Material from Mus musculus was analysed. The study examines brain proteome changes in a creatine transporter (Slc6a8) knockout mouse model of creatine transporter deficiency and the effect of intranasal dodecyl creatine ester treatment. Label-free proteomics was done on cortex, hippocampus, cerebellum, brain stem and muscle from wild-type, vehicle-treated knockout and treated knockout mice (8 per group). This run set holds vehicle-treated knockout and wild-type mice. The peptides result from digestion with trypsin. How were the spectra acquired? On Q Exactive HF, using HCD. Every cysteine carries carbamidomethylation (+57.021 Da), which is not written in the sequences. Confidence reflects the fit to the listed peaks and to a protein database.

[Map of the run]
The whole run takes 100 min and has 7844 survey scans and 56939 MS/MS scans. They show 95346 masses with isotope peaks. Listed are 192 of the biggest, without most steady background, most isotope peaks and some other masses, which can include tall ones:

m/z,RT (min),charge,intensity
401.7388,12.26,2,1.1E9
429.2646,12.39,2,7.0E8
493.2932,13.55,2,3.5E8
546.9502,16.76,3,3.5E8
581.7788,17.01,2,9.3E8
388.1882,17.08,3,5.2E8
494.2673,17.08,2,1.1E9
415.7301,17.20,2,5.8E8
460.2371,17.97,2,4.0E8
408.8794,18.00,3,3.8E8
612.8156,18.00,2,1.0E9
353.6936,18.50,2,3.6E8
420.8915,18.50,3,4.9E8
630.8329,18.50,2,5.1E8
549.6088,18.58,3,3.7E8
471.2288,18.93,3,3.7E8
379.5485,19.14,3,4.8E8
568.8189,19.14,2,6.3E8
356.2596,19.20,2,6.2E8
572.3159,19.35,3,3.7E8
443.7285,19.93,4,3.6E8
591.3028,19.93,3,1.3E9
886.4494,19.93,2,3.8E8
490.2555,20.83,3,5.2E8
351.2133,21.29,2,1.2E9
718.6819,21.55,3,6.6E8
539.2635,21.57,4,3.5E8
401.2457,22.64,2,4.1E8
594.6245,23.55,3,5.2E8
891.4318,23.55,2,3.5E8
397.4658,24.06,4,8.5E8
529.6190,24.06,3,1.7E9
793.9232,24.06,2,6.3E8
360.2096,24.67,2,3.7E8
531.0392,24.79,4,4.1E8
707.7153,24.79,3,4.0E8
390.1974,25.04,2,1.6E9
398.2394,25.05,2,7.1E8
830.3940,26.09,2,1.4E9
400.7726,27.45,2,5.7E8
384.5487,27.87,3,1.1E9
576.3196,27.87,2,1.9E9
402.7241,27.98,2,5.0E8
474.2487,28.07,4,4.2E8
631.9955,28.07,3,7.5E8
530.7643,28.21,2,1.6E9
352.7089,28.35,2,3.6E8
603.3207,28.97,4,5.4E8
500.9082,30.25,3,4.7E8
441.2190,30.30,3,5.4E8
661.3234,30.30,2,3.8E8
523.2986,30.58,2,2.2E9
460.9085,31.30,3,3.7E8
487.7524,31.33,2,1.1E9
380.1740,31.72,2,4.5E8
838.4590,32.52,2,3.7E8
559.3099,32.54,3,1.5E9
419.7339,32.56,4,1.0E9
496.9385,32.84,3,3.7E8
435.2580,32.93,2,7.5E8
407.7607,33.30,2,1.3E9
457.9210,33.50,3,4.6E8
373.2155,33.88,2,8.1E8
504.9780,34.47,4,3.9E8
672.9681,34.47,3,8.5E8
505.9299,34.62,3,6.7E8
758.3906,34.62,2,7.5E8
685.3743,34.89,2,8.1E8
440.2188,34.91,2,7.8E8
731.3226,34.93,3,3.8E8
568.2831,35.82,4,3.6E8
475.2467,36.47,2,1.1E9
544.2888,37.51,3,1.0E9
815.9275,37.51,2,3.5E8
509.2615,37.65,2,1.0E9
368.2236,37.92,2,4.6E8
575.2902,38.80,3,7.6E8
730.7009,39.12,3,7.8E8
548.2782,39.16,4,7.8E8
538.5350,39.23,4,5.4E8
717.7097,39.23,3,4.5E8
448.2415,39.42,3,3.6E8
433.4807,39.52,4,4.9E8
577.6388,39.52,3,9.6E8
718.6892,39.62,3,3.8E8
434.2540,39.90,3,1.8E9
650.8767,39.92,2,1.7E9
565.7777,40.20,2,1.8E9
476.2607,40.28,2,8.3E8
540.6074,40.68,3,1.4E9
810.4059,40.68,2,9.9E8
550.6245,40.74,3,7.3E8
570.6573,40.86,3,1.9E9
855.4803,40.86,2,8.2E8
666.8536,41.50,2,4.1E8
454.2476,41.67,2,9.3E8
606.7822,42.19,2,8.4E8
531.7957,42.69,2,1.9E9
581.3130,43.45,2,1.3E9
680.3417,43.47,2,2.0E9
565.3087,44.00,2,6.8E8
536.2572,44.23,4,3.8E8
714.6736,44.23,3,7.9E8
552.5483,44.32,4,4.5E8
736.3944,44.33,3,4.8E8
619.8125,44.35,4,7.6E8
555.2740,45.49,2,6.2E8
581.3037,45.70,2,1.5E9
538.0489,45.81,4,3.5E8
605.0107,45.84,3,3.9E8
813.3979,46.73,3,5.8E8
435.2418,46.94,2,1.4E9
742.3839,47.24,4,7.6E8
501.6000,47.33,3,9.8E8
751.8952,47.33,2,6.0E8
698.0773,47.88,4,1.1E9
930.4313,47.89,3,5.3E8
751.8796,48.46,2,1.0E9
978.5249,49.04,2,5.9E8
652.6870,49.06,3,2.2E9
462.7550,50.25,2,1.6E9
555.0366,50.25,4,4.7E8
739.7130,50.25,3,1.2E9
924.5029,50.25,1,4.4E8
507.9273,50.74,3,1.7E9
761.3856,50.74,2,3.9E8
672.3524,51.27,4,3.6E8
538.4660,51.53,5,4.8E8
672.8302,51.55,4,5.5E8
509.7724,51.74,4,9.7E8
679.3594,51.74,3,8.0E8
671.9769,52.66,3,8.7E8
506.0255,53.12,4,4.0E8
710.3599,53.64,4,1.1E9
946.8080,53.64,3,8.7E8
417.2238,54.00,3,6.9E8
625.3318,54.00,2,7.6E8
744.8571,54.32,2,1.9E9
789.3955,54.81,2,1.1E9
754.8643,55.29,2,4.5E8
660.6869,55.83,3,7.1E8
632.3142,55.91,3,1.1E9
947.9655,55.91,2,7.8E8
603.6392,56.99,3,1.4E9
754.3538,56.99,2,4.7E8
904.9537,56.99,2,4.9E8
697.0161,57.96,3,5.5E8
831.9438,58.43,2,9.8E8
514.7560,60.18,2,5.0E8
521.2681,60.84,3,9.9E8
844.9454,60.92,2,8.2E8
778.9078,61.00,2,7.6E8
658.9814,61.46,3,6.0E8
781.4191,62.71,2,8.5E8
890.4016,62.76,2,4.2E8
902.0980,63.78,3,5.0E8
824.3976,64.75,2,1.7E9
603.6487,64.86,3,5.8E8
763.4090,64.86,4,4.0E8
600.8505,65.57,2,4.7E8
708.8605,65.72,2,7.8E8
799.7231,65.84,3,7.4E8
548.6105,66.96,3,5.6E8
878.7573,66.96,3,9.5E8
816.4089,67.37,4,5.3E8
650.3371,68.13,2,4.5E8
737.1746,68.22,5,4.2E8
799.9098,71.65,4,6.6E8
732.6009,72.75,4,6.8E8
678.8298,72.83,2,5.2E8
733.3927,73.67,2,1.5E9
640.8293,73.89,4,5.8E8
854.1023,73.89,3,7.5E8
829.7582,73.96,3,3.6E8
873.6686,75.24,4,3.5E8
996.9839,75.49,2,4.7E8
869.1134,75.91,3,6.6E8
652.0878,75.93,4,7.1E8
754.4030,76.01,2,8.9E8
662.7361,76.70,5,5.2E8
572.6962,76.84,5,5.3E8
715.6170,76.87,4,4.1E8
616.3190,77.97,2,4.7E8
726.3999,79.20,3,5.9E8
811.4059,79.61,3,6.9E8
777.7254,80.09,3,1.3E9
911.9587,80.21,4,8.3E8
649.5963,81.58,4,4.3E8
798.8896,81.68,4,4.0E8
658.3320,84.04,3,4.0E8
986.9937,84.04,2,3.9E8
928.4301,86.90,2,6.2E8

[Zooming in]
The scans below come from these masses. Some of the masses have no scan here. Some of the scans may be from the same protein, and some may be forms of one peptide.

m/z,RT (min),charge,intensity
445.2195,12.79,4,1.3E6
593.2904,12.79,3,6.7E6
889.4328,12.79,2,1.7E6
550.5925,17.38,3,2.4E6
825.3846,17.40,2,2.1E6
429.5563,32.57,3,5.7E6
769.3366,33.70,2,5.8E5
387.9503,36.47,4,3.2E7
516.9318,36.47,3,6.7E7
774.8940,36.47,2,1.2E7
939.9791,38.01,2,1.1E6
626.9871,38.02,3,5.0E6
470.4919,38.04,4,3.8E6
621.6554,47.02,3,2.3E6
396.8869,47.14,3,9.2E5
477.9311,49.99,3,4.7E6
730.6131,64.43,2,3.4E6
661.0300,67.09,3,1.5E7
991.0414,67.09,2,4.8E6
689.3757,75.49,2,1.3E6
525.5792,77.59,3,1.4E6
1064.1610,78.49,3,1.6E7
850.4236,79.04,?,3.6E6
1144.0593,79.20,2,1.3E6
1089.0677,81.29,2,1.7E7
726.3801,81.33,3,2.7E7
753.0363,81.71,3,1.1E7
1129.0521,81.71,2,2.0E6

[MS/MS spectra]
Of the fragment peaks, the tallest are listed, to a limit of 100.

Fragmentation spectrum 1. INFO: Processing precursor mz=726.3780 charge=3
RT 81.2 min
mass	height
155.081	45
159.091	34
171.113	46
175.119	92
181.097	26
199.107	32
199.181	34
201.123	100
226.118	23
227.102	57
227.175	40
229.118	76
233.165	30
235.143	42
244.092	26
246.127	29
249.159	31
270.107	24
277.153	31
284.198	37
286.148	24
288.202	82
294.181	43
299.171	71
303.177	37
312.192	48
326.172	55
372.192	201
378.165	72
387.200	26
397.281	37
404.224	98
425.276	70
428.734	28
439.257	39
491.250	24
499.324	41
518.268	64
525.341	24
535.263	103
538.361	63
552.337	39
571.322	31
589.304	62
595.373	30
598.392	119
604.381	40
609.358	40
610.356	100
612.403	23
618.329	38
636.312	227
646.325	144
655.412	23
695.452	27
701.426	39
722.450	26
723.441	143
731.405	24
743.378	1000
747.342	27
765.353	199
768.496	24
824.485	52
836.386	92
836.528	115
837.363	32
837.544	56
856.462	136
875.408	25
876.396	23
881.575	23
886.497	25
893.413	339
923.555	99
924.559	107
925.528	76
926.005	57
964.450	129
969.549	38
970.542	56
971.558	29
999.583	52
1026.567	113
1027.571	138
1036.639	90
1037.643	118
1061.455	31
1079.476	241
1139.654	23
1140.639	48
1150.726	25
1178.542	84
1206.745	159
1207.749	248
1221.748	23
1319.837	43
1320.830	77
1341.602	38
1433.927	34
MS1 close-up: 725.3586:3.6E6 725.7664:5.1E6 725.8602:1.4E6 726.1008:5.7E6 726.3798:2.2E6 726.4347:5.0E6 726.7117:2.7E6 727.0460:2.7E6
Plausible peptides:
#1 IGQPTLLLYVDAGAETMTQR: 99%
Fragment annotation: 171.113 = b2, 175.119 = y1, 244.092 = int(DAG), 286.148 = y2-NH3, 294.181 = int(PTL-H2O), 299.171 = b3, 303.177 = y2, 312.192 = int(PTL), 378.165 = int(YVD), 387.200 = y3-NH3, 404.224 = y3, 425.276 = int(PTLL), 491.250 = int(LYVD), 535.263 = y4, 538.361 = int(PTLLL), 610.356 = b6, 636.312 = y5, 701.426 = int(PTLLLY), 723.441 = b7, 747.342 = y6-H2O, 765.353 = y6, 836.386 = y7, 836.528 = b8, 875.408 = y8-H2O, 893.413 = y8, 964.450 = y9, 999.583 = b9, 1079.476 = y10, 1178.542 = y11, 1341.602 = y12

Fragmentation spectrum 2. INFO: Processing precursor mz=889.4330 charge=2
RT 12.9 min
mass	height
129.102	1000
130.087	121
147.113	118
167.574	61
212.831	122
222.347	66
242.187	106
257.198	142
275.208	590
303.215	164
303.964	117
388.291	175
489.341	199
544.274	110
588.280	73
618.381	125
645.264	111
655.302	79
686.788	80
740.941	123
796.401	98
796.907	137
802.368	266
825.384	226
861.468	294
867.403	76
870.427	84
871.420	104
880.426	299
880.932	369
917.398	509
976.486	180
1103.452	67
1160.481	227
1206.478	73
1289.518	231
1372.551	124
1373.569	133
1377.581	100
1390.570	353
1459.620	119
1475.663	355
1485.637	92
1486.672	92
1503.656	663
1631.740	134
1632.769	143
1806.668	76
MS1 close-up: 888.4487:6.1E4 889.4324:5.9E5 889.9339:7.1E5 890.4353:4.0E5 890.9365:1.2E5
Plausible peptides:
#1 GETSGRVDDNEETIKK: 99%
Fragment annotation: 129.102 = y1-H2O, 130.087 = y1-NH3, 147.113 = y1, 242.187 = int(IK), 257.198 = y2-H2O, 275.208 = y2, 388.291 = y3, 489.341 = y4, 588.280 = b6, 618.381 = y5, 645.264 = b12++, 686.788 = b13-H2O++, 796.401 = y14++, 796.907 = y14++ M+1, 802.368 = b8, 861.468 = y7, 880.426 = p-H2O++, 880.932 = p-H2O++ M+1, 917.398 = b9, 976.486 = y8, 1160.481 = b11, 1289.518 = b12, 1372.551 = b13-H2O, 1390.570 = b13, 1475.663 = a14, 1485.637 = b14-H2O, 1503.656 = b14, 1631.740 = b15

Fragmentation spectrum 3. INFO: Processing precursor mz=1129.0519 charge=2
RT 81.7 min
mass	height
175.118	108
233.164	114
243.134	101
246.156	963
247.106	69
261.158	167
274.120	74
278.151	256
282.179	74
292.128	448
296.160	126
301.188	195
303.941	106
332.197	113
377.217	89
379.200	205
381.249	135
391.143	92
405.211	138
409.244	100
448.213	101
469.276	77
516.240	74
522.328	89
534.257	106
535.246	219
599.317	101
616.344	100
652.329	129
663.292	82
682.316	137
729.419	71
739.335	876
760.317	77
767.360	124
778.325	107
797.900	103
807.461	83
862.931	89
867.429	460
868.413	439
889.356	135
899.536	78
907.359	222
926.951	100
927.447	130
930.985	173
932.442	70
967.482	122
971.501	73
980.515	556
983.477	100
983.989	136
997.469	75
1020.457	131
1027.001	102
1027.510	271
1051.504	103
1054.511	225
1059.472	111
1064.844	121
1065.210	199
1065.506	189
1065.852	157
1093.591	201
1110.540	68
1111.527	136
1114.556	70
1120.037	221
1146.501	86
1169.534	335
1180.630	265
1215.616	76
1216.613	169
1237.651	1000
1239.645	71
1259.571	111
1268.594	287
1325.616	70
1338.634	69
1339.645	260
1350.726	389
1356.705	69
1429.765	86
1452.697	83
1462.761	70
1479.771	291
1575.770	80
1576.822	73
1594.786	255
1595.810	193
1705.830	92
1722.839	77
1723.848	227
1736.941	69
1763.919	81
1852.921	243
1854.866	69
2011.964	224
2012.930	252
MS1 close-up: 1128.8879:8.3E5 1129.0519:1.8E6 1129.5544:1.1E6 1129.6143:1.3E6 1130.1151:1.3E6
Plausible peptides:
#1 SGFIEEDELGSILKGFSSDAR: 99%
Fragment annotation: 175.118 = y1, 233.164 = int(FI-CO), 243.134 = int(IE), 246.156 = y2, 261.158 = int(FI), 274.120 = b3-H2O, 292.128 = b3, 377.217 = a4, 405.211 = b4, 448.213 = y4, 516.240 = b5-H2O, 534.257 = b5, 535.246 = y5, 663.292 = b6, 682.316 = y6, 739.335 = y7, 760.317 = b7-H2O, 778.325 = b7, 797.900 = y15++, 867.429 = y8, 889.356 = b8-H2O, 907.359 = b8, 926.951 = y17++, 927.447 = y17++ M+1, 980.515 = y9, 983.477 = y18++, 997.469 = b19-H2O++, 1020.457 = b9, 1059.472 = b10-H2O, 1093.591 = y10, 1120.037 = p-H2O++, 1146.501 = b11-H2O, 1180.630 = y11, 1237.651 = y12, 1259.571 = b12-H2O, 1350.726 = y13, 1462.761 = y14-NH3, 1479.771 = y14, 1575.770 = b15, 1576.822 = y15-H2O, 1594.786 = y15, 1705.830 = b16-NH3, 1722.839 = b16, 1723.848 = y16, 1852.921 = y17, 2011.964 = b19

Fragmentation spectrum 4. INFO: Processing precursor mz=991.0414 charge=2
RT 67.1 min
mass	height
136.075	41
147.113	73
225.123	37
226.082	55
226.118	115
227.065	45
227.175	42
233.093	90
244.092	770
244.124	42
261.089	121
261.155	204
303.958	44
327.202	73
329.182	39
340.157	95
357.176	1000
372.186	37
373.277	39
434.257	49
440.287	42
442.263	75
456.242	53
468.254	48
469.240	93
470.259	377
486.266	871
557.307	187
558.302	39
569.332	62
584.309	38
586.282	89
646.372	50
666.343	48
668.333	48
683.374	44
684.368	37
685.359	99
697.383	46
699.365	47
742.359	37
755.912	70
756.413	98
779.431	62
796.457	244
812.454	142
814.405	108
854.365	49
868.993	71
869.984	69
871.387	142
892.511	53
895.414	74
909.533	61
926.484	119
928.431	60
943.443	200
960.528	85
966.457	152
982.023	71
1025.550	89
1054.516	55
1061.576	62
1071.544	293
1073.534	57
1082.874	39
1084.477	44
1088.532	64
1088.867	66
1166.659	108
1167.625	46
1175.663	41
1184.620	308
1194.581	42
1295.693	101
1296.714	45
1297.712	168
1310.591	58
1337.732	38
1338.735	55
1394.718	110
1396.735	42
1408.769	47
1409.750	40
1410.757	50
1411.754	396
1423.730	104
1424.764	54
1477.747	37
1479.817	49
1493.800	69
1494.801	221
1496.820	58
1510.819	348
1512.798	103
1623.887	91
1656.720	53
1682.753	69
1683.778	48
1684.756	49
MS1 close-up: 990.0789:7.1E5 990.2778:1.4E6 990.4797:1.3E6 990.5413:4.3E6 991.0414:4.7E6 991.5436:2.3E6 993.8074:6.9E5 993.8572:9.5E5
Plausible peptides:
#1 DQLIVNLLKEEQAPQNK via the M+1 peak: 90%
Fragment annotation: 147.113 = y1, 226.082 = b2-H2O, 226.118 = int(PQ), 227.065 = b2-NH3, 227.175 = int(LI), 244.092 = b2, 261.155 = y2, 327.202 = int(IVN), 329.182 = a3, 340.157 = b3-NH3, 357.176 = b3, 372.186 = y3-NH3, 440.287 = int(LIVN), 442.263 = a4, 468.254 = y4-H2O, 469.240 = y4-NH3, 470.259 = b4, 486.266 = y4, 557.307 = y5, 569.332 = b5, 584.309 = y10-NH3++, 666.343 = b6-NH3, 668.333 = y6-NH3, 683.374 = b6, 685.359 = y6, 697.383 = y12-H2O++, 755.912 = y13++, 756.413 = y13++ M+1, 779.431 = b7-NH3, 796.457 = b7, 812.454 = y14++, 814.405 = y7, 868.993 = y15++, 892.511 = b8-NH3, 909.533 = b8, 943.443 = y8, 982.023 = p-NH3++, 1054.516 = y9-NH3, 1071.544 = y9, 1166.659 = b10, 1184.620 = y10, 1297.712 = y11, 1394.718 = y12-NH3, 1411.754 = y12, 1493.800 = y13-NH3, 1494.801 = b13, 1510.819 = y13, 1623.887 = y14

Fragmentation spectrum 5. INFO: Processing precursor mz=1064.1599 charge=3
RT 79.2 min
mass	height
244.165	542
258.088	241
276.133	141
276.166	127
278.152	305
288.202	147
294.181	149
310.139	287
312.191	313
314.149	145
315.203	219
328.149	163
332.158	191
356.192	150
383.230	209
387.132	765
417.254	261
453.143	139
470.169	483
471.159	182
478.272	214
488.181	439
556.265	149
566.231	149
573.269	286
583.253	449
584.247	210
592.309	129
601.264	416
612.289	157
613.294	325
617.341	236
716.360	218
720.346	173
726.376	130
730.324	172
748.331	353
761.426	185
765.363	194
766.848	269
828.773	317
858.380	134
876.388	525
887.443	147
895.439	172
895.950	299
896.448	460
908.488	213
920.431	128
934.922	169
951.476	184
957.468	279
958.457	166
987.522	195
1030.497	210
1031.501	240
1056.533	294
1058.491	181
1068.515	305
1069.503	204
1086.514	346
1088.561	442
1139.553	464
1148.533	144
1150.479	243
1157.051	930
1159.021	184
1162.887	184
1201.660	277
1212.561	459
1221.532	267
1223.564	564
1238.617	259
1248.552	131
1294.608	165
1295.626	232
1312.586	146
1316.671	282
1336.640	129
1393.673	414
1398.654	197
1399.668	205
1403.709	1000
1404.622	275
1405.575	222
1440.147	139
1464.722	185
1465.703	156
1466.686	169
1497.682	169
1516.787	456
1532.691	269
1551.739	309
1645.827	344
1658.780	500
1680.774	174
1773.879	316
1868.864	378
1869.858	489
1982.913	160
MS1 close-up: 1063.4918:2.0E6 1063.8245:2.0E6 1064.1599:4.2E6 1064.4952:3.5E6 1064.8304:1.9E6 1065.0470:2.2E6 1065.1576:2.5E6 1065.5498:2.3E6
Plausible peptides:
#1 TPLAGQQFTSRDDDPYCVACFGELFAPK: 90%
Fragment annotation: 244.165 = y2, 294.181 = b3-H2O, 312.191 = b3, 315.203 = y3, 383.230 = b4, 761.426 = y7, 766.848 = b14++, 908.488 = y8, 1031.501 = b10, 1058.491 = p-NH3+++, 1068.515 = y9, 1139.553 = y10, 1238.617 = y11, 1398.654 = y12, 1399.668 = b13-H2O, 1404.622 = y24++, 1440.147 = y25++, 1532.691 = b14, 1658.780 = y14
Likely also present: CPETLFQPSFIGMESAGIHETTYNSIMK (3+, m/z 1063.49): 258.088 = b2, 278.152 = y2, 387.132 = b3, 478.272 = y4, 488.181 = b4, 592.309 = y5, 601.264 = b5, 748.331 = b6, 876.388 = b7, 957.468 = y8, 1086.514 = y9, 1223.564 = y10, 1393.673 = y12, 1464.722 = y13, 1551.739 = y14

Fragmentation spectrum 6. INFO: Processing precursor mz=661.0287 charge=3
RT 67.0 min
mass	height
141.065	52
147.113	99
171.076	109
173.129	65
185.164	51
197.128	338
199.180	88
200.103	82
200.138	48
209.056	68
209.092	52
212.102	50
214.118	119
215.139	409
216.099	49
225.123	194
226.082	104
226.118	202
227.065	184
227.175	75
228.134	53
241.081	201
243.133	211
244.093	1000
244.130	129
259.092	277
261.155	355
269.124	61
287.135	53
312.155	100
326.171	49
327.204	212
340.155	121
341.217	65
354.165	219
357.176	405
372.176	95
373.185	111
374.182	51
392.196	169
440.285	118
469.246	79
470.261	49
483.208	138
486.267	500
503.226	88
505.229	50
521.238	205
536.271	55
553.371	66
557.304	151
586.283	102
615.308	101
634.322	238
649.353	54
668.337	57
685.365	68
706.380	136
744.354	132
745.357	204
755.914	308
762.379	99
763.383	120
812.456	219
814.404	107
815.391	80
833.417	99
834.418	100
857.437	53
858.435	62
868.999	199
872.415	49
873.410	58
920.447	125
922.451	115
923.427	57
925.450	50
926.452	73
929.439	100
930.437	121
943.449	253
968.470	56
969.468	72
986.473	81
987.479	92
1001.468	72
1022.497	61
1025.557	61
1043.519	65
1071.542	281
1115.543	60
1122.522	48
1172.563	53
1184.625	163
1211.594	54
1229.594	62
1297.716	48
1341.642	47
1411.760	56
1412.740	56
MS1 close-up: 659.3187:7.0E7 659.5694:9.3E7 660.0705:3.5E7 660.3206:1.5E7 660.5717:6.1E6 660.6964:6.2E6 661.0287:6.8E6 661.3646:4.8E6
Plausible peptides:
#1 DQLIVNLLKEEQAPQNK via the M+1 peak: 90%
Fragment annotation: 147.113 = y1, 199.180 = int(LI-CO), 200.103 = int(QA), 200.138 = int(NL-CO), 214.118 = int(VN), 216.099 = a2, 226.082 = b2-H2O, 226.118 = int(PQ), 227.065 = b2-NH3, 227.175 = int(LI), 228.134 = int(NL), 241.081 = int(EE-H2O), 244.093 = b2, 244.130 = y2-NH3, 259.092 = int(EE), 261.155 = y2, 327.204 = int(IVN), 341.217 = int(NLL), 357.176 = b3, 440.285 = int(LIVN), 470.261 = b4, 486.267 = y4, 536.271 = y9++, 557.304 = y5, 649.353 = y11++, 668.337 = y6-NH3, 685.365 = y6, 706.380 = y12++, 755.914 = y13++, 812.456 = y14++, 814.404 = y7, 868.999 = y15++, 943.449 = y8, 1071.542 = y9, 1184.625 = y10, 1297.716 = y11, 1411.760 = y12

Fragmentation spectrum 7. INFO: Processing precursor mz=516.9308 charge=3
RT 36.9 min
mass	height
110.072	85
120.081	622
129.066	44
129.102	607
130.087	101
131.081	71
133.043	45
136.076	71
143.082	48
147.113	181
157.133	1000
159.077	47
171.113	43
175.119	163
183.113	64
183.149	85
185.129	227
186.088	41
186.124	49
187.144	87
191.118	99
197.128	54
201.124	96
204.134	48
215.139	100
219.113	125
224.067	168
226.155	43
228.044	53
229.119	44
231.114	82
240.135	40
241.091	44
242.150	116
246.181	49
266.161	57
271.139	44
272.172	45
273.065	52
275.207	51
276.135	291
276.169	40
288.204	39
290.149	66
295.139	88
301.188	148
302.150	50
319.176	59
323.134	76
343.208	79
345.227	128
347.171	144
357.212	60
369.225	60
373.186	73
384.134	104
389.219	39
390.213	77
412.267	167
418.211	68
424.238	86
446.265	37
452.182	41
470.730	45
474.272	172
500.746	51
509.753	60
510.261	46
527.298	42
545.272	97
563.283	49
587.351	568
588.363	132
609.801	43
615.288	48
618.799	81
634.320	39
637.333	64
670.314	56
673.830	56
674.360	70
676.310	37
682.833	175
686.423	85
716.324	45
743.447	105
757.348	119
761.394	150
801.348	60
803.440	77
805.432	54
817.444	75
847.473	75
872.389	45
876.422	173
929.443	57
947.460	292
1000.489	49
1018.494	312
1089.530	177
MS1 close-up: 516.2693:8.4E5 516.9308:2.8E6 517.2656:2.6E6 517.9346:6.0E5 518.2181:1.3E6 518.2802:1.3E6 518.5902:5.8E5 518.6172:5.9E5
Plausible peptides:
#1 AIGAFAAADSFDHKK: 99%
Fragment annotation: 110.072 = Imm-H, 120.081 = Imm-F, 129.066 = int(GA), 129.102 = y1-H2O, 130.087 = y1-NH3, 143.082 = int(AA), 147.113 = y1, 157.133 = a2, 171.113 = int(IG), 185.129 = b2, 191.118 = int(AF-CO), 219.113 = int(AF), 242.150 = b3, 266.161 = int(HK), 275.207 = y2, 276.135 = int(GAF), 290.149 = int(AFA), 347.171 = int(GAFA), 389.219 = int(IGAF), 412.267 = y3, 500.746 = y9-H2O++, 509.753 = y9++, 510.261 = y4-NH3, 527.298 = y4, 545.272 = y10++, 609.801 = y11-H2O++, 618.799 = y11++, 673.830 = y13-H2O++, 674.360 = y5, 682.833 = y13++, 761.394 = y6, 876.422 = y7, 929.443 = y8-H2O, 947.460 = y8, 1000.489 = y9-H2O, 1018.494 = y9, 1089.530 = y10

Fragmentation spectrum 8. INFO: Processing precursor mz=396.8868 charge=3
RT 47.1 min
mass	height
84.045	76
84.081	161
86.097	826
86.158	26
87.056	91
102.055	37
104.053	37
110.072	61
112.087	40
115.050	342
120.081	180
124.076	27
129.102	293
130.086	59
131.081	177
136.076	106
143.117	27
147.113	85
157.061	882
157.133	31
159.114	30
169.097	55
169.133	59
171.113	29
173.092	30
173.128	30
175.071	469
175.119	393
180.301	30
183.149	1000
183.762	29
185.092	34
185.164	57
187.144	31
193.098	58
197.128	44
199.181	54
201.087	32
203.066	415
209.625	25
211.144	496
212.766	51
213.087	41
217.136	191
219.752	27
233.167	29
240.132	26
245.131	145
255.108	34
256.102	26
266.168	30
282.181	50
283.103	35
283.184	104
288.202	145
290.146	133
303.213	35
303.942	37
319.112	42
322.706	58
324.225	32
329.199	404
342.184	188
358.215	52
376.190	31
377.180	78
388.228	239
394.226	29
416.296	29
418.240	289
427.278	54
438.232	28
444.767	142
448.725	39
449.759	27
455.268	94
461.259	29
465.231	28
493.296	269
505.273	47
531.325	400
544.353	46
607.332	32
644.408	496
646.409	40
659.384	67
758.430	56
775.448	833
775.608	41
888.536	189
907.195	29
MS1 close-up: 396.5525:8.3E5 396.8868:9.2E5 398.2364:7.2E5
Plausible peptides:
#1 SDPIMLLKDR via the M+1 peak: 90%
#2 HYPFLLDRK: 5%
Another sequence also explains some of the peaks.
Fragment annotation (best match): 84.081 = Imm-K-NH3, 86.097 = Imm-L/I, 104.053 = Imm-M, 112.087 = Imm-R-NH3, 175.071 = a2, 175.119 = y1, 183.149 = int(PI-CO), 185.092 = int(DP-CO), 203.066 = b2, 209.625 = y3++, 211.144 = int(PI), 213.087 = int(DP), 217.136 = int(IM-CO), 245.131 = int(IM), 266.168 = y4++, 290.146 = y2, 322.706 = y5++, 329.199 = y8+++, 342.184 = int(PIM), 358.215 = int(IML), 388.228 = y6++, 418.240 = y3, 444.767 = y7++, 449.759 = b8++, 455.268 = int(PIML), 493.296 = y8++, 531.325 = y4, 644.408 = y5, 758.430 = y6-NH3, 775.448 = y6, 888.536 = y7

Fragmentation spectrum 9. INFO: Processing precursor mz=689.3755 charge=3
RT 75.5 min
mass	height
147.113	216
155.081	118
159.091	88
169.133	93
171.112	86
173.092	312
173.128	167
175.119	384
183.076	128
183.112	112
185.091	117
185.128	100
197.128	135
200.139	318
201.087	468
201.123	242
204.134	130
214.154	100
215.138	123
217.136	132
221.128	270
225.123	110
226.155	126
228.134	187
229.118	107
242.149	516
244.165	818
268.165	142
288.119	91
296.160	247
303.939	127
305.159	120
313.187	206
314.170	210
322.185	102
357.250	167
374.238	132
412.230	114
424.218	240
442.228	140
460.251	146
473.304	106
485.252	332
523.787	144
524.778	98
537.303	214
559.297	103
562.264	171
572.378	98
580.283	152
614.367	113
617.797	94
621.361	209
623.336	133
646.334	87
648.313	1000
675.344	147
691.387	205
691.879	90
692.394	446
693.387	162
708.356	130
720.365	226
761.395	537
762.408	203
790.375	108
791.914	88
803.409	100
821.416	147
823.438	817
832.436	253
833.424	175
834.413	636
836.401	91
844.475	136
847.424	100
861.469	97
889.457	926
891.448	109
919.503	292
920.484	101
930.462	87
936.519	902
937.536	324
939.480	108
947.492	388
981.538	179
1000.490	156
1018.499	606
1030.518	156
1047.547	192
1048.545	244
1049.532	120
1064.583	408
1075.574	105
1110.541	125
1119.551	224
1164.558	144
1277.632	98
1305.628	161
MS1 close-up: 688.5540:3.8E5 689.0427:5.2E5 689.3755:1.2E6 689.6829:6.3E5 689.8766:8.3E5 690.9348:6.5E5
Plausible peptides: unknown
A peptide near this m/z would explain some peaks: TSFRVENLTEGAIYYFR (3+, m/z 689.35): 175.119 = y1, 322.185 = y2, 485.252 = y3, 648.313 = y4, 720.365 = b6, 761.395 = y5, 832.436 = y6, 834.413 = b7, 889.457 = y7, 947.492 = b8, 1018.499 = y8, 1048.545 = b9, 1119.551 = y9

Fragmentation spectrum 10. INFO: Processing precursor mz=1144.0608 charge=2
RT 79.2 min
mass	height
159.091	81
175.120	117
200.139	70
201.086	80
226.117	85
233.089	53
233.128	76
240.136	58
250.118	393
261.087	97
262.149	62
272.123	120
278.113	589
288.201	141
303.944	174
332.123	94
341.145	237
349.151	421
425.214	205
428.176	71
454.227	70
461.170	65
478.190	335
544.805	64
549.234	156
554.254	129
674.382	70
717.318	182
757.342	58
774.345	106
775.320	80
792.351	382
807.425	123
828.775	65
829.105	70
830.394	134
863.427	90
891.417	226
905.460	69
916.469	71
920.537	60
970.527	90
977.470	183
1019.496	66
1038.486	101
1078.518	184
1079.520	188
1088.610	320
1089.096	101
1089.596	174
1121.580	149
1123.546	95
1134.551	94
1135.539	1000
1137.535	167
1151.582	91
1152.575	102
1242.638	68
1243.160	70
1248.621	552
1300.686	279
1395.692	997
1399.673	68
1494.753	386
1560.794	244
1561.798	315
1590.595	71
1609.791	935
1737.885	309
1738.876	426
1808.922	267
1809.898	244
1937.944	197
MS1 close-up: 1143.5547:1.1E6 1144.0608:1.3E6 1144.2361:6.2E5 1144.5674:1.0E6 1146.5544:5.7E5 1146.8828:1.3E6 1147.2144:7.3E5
Plausible peptides: no peptide assigned

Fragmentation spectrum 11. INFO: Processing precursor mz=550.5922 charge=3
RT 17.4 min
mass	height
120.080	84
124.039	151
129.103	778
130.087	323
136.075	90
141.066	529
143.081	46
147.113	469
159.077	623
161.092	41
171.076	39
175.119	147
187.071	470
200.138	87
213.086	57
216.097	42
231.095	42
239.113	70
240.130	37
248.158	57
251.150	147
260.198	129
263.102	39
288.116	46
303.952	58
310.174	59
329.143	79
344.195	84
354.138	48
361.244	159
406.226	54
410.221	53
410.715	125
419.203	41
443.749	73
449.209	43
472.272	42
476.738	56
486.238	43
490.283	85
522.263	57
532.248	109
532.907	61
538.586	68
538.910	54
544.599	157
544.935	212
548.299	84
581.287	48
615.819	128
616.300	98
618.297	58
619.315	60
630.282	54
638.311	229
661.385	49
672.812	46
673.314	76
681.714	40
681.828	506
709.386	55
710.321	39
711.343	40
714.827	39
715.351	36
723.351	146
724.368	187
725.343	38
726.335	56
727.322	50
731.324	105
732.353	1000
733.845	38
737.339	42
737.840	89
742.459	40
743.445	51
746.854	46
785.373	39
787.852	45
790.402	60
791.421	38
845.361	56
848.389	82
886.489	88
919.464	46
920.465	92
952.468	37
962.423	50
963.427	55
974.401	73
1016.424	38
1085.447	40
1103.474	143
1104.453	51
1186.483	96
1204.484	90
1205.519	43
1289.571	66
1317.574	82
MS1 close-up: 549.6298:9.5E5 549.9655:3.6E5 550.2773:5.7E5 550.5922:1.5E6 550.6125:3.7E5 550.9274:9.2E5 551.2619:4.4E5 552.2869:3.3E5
Relative to scan 2, the neutral mass is about 128.10 Da lighter. Shared peaks include scan 2's y1. Moved by the same mass, divided by the ion's charge: scan 2's y3 to 260.198 (y2 here), y4 to 361.244 (y3 here), y5 to 490.283 (y4 here), y14++ to 732.353 (y13++ here).
Plausible peptides:
#1 GETSGRVDDNEETIK: 99%
Fragment annotation: 129.103 = y1-H2O, 130.087 = y1-NH3, 147.113 = y1, 159.077 = a2, 187.071 = b2, 260.198 = y2, 288.116 = b3, 361.244 = y3, 472.272 = y4-H2O, 490.283 = y4, 638.311 = y11++, 673.314 = y12-NH3++, 681.828 = y12++, 723.351 = y13-H2O++, 732.353 = y13++, 963.427 = y8

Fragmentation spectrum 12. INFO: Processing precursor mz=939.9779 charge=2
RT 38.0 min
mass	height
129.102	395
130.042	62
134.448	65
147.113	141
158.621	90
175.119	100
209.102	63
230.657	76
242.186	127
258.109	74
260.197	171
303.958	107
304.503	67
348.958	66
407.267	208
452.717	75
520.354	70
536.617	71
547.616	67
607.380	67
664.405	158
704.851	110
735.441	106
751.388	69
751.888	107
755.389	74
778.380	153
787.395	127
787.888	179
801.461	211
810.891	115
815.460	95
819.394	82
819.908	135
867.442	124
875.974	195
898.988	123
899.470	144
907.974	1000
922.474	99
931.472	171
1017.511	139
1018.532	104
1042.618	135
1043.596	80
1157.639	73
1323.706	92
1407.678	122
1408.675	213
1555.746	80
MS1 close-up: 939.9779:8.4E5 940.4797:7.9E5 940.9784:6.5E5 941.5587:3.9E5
Plausible peptides:
#1 LKGEM[Oxidation]M[Oxidation]DLQHGSLFLK: 99%
Fragment annotation: 129.102 = y1-H2O, 147.113 = y1, 242.186 = b2, 260.197 = y2, 407.267 = y3, 520.354 = y4, 607.380 = y5, 664.405 = y6, 787.395 = y14-CH4SO++, 801.461 = y7, 819.394 = y14++, 907.974 = p-CH4SO++, 931.472 = p-NH3++, 1042.618 = y9, 1157.639 = y10

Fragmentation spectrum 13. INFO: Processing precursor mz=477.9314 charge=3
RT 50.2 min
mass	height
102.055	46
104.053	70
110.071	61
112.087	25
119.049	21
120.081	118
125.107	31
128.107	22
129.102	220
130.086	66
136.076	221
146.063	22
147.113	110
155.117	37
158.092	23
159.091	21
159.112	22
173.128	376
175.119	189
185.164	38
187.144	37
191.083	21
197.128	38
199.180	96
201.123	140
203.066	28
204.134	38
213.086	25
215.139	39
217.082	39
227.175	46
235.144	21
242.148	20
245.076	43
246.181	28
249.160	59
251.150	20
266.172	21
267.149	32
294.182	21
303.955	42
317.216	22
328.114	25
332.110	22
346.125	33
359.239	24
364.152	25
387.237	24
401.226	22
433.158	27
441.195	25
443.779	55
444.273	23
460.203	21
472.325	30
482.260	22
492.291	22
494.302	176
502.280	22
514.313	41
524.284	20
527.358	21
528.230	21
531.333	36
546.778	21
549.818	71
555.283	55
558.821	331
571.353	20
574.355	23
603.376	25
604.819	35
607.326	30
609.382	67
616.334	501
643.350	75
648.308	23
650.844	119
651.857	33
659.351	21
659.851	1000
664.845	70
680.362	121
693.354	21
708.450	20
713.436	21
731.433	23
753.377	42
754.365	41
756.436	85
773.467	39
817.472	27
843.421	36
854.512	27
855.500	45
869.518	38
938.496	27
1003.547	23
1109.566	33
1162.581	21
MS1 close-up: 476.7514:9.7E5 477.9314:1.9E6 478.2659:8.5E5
Plausible peptides:
#1 LSDETLLEISRR: 99%
Fragment annotation: 102.055 = Imm-E, 112.087 = Imm-R-NH3, 158.092 = y1-NH3, 173.128 = a2, 175.119 = y1, 187.144 = int(TL-CO), 197.128 = int(TL-H2O), 199.180 = int(LL-CO), 201.123 = b2, 203.066 = int(SD), 215.139 = int(TL), 217.082 = int(DE-CO), 227.175 = int(LL), 245.076 = int(DE), 266.172 = y4++, 328.114 = int(DET-H2O), 332.110 = int(SDE), 346.125 = int(DET), 387.237 = y6++, 401.226 = y3-NH3, 433.158 = int(SDET), 443.779 = y7++, 494.302 = y8++, 514.313 = y4-NH3, 528.230 = b5-H2O, 531.333 = y4, 549.818 = y9-H2O++, 558.821 = y9++, 607.326 = y10-H2O++, 616.334 = y10++, 643.350 = y5-NH3, 650.844 = y11-H2O++, 659.851 = y11++, 756.436 = y6-NH3, 773.467 = y6, 869.518 = y7-NH3
Likely also present: LYSEFLGK (2+, m/z 478.76): 147.113 = y1, 204.134 = y2, 317.216 = y3, 680.362 = y6, 753.377 = b6, 843.421 = y7

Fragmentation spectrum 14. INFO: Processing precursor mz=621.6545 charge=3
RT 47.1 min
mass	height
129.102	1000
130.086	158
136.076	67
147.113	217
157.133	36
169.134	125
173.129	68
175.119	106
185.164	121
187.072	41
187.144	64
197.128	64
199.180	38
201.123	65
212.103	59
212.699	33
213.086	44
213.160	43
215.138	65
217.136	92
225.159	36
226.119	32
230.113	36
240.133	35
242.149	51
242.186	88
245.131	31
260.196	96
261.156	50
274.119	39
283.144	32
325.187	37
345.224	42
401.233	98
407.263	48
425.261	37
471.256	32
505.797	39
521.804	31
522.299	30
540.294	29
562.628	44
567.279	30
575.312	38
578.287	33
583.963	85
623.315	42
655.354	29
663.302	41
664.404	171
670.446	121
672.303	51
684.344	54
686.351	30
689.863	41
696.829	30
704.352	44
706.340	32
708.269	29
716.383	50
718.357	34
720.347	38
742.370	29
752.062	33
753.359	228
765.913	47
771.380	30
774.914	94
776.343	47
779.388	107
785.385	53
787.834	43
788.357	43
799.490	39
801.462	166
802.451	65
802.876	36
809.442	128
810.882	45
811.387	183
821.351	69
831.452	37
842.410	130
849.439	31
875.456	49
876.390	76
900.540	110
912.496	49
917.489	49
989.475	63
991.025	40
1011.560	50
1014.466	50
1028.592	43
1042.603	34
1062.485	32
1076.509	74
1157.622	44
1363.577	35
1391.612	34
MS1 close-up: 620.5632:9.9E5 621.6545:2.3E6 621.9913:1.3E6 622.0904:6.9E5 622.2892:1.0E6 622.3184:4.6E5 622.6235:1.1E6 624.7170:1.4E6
Compared with scan 12, this peptide measures about 16.00 Da lighter. Shared peaks include scan 12's b2, y1, y2, y3, y6, y7, y9 and y10. Shifted by that mass, divided by the ion's charge: that scan's y14++ to 811.387.
Plausible peptides:
#1 LKGEM[Oxidation]MDLQHGSLFLK: 50%
#2 LKGEMM[Oxidation]DLQHGSLFLK: 45%
Localization is not certain.
Fragment annotation (best match): 129.102 = y1-H2O, 130.086 = y1-NH3, 147.113 = y1, 225.159 = b2-NH3, 242.186 = b2, 260.196 = y2, 401.233 = y7++, 407.263 = y3, 521.804 = y9++, 583.963 = y15+++, 663.302 = b12-H2O++, 664.404 = y6, 672.303 = b12++, 686.351 = y12-CH4SO++, 718.357 = y12++, 779.388 = y14-CH4SO++, 801.462 = y7, 802.876 = y14-NH3++, 811.387 = y14++, 821.351 = b7, 912.496 = y8-NH3, 1042.603 = y9, 1062.485 = b9, 1157.622 = y10

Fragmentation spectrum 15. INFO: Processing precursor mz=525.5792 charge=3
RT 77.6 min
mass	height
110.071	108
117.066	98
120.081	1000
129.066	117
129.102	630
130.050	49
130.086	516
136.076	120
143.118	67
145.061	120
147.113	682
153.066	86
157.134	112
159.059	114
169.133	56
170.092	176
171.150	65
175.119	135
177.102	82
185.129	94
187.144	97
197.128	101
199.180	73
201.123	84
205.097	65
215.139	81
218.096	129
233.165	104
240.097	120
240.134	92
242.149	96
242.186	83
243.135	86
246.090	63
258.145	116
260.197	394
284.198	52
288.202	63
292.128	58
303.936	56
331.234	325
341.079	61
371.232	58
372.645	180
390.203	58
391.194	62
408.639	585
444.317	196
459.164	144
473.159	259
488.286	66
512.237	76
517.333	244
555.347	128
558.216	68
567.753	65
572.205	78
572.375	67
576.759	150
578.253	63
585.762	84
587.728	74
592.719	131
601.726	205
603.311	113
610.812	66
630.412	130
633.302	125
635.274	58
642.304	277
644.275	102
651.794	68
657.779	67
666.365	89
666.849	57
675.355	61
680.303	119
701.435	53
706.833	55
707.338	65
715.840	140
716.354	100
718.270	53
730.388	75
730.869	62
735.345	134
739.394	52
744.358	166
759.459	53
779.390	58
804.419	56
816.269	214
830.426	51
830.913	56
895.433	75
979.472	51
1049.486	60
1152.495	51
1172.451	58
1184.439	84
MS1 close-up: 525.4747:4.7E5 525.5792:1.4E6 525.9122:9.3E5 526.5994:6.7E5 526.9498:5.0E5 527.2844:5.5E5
Relative to scan 3, this peptide measures about 682.37 Da lighter. Recurring here: that scan's b3. Shifted by that mass, divided by the ion's charge: scan 3's y17++ to 585.762 (y10++ here), y18++ to 642.304 (y11++ here).
Plausible peptides:
#1 SGFIEEDELGSILK, carrying a calcium ion in place of two protons (+37.947 Da) at an undetermined site: 90%
Fragment annotation: 117.066 = a2, 120.081 = Imm-F, 129.102 = y1-H2O, 130.086 = y1-NH3, 145.061 = b2, 147.113 = y1, 187.144 = y3++, 240.134 = int(LGS-H2O), 242.186 = y2-H2O, 258.145 = int(LGS), 260.197 = y2, 292.128 = b3, 371.232 = y7-H2O++, 390.203 = int(FIE), 512.237 = y9-H2O++, 517.333 = y5, 576.759 = y10-H2O++, 585.762 = y10++, 630.412 = y6, 633.302 = y11-H2O++, 642.304 = y11++, 706.833 = y12-H2O++, 707.338 = y12-H2O++ M+1, 715.840 = y12++, 735.345 = y13-H2O++, 759.459 = y7, 816.269 = b7, 1184.439 = b11-H2O

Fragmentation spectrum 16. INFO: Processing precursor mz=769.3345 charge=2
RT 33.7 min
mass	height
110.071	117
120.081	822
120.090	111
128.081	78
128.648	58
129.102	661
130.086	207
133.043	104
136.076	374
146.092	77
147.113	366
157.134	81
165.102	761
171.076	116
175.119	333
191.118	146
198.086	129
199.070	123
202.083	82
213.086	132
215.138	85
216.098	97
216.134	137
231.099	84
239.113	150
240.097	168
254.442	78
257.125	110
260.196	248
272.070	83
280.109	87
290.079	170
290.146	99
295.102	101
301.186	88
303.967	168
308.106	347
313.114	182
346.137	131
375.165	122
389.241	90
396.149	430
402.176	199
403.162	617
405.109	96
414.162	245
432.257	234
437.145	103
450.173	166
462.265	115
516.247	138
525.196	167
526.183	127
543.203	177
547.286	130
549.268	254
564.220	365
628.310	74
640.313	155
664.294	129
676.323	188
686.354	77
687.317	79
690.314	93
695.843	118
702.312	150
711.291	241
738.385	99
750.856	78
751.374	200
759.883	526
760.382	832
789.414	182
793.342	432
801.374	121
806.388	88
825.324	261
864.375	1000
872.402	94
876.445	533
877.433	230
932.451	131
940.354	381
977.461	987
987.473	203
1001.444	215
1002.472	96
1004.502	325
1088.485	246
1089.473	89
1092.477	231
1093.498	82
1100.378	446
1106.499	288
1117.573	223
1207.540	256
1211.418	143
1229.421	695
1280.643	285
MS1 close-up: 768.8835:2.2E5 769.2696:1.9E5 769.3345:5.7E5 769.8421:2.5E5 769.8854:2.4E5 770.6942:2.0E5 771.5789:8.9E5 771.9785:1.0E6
Plausible peptides:
#1 ESNTELAEDCEIK: 99%
Fragment annotation: 129.102 = y1-H2O, 130.086 = y1-NH3, 133.043 = Imm-C(cam), 147.113 = y1, 199.070 = b2-H2O, 260.196 = y2, 313.114 = b3-H2O, 389.241 = y3, 403.162 = int(CEI), 405.109 = int(EDC), 414.162 = b4-H2O, 543.203 = b5-H2O, 549.268 = y4, 664.294 = y5, 793.342 = y6, 864.375 = y7, 977.461 = y8, 1088.485 = y9-H2O, 1089.473 = y9-NH3, 1106.499 = y9, 1207.540 = y10
Likely also present: FCECDNFNCDR (2+, m/z 768.77): 175.119 = y1, 290.146 = y2, 308.106 = b2, 437.145 = b3, 450.173 = y3, 564.220 = y4, 825.324 = y6, 940.354 = y7, 1100.378 = y8, 1229.421 = y9

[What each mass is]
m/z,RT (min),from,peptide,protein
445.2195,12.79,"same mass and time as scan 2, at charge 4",GETSGRVDDNEETIKK,Ak1
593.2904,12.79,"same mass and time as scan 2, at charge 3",GETSGRVDDNEETIKK,Ak1
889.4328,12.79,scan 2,GETSGRVDDNEETIKK,Ak1
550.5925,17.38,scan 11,GETSGRVDDNEETIK,Ak1
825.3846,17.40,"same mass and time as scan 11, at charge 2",GETSGRVDDNEETIK,Ak1
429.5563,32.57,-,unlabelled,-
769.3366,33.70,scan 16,ESNTELAEDCEIK,Kng1
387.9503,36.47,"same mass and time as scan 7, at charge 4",AIGAFAAADSFDHKK,Pvalb
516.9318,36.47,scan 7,AIGAFAAADSFDHKK,Pvalb
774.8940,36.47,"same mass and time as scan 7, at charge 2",AIGAFAAADSFDHKK,Pvalb
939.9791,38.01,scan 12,LKGEM[Oxidation]M[Oxidation]DLQHGSLFLK,Ldha
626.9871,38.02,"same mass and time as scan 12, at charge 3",LKGEM[Oxidation]M[Oxidation]DLQHGSLFLK,Ldha
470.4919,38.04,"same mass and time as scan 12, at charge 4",LKGEM[Oxidation]M[Oxidation]DLQHGSLFLK,Ldha
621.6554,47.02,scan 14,LKGEM[Oxidation]MDLQHGSLFLK (site uncertain),Ldha
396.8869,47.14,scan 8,SDPIMLLKDR via the M+1 peak,Pdha1
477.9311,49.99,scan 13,LSDETLLEISRR,Hk2
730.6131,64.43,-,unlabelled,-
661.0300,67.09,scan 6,DQLIVNLLKEEQAPQNK via the M+1 peak,Ldha
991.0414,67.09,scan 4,DQLIVNLLKEEQAPQNK via the M+1 peak,Ldha
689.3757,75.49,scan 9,unlabelled,-
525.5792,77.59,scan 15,"SGFIEEDELGSILK plus a calcium ion in place of two protons (+37.947 Da), site not determined",Pvalb
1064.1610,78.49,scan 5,TPLAGQQFTSRDDDPYCVACFGELFAPK,Fhl3
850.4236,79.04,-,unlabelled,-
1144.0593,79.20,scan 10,unlabelled,-
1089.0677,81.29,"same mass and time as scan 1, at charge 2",IGQPTLLLYVDAGAETMTQR,Ak1
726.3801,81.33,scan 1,IGQPTLLLYVDAGAETMTQR,Ak1
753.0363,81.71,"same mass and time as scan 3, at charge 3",SGFIEEDELGSILKGFSSDAR,Pvalb
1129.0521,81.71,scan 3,SGFIEEDELGSILKGFSSDAR,Pvalb

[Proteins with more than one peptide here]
- Scans 1, 2 and 11: 3 peptides of Adenylate kinase isoenzyme 1 (Ak1, Q9R0Y5). These scans cover residues 109-128 and 133-148 of its 194 residues.
- Scans 3, 7 and 15: 3 peptides of Parvalbumin alpha (Pvalb, P32848). These scans cover residues 15-29 and 56-76 of its 110 residues.
- Scans 4, 6, 12 and 14: 2 peptides of L-lactate dehydrogenase A chain (Ldha, P06151). These scans cover residues 6-22 and 58-73 of its 332 residues.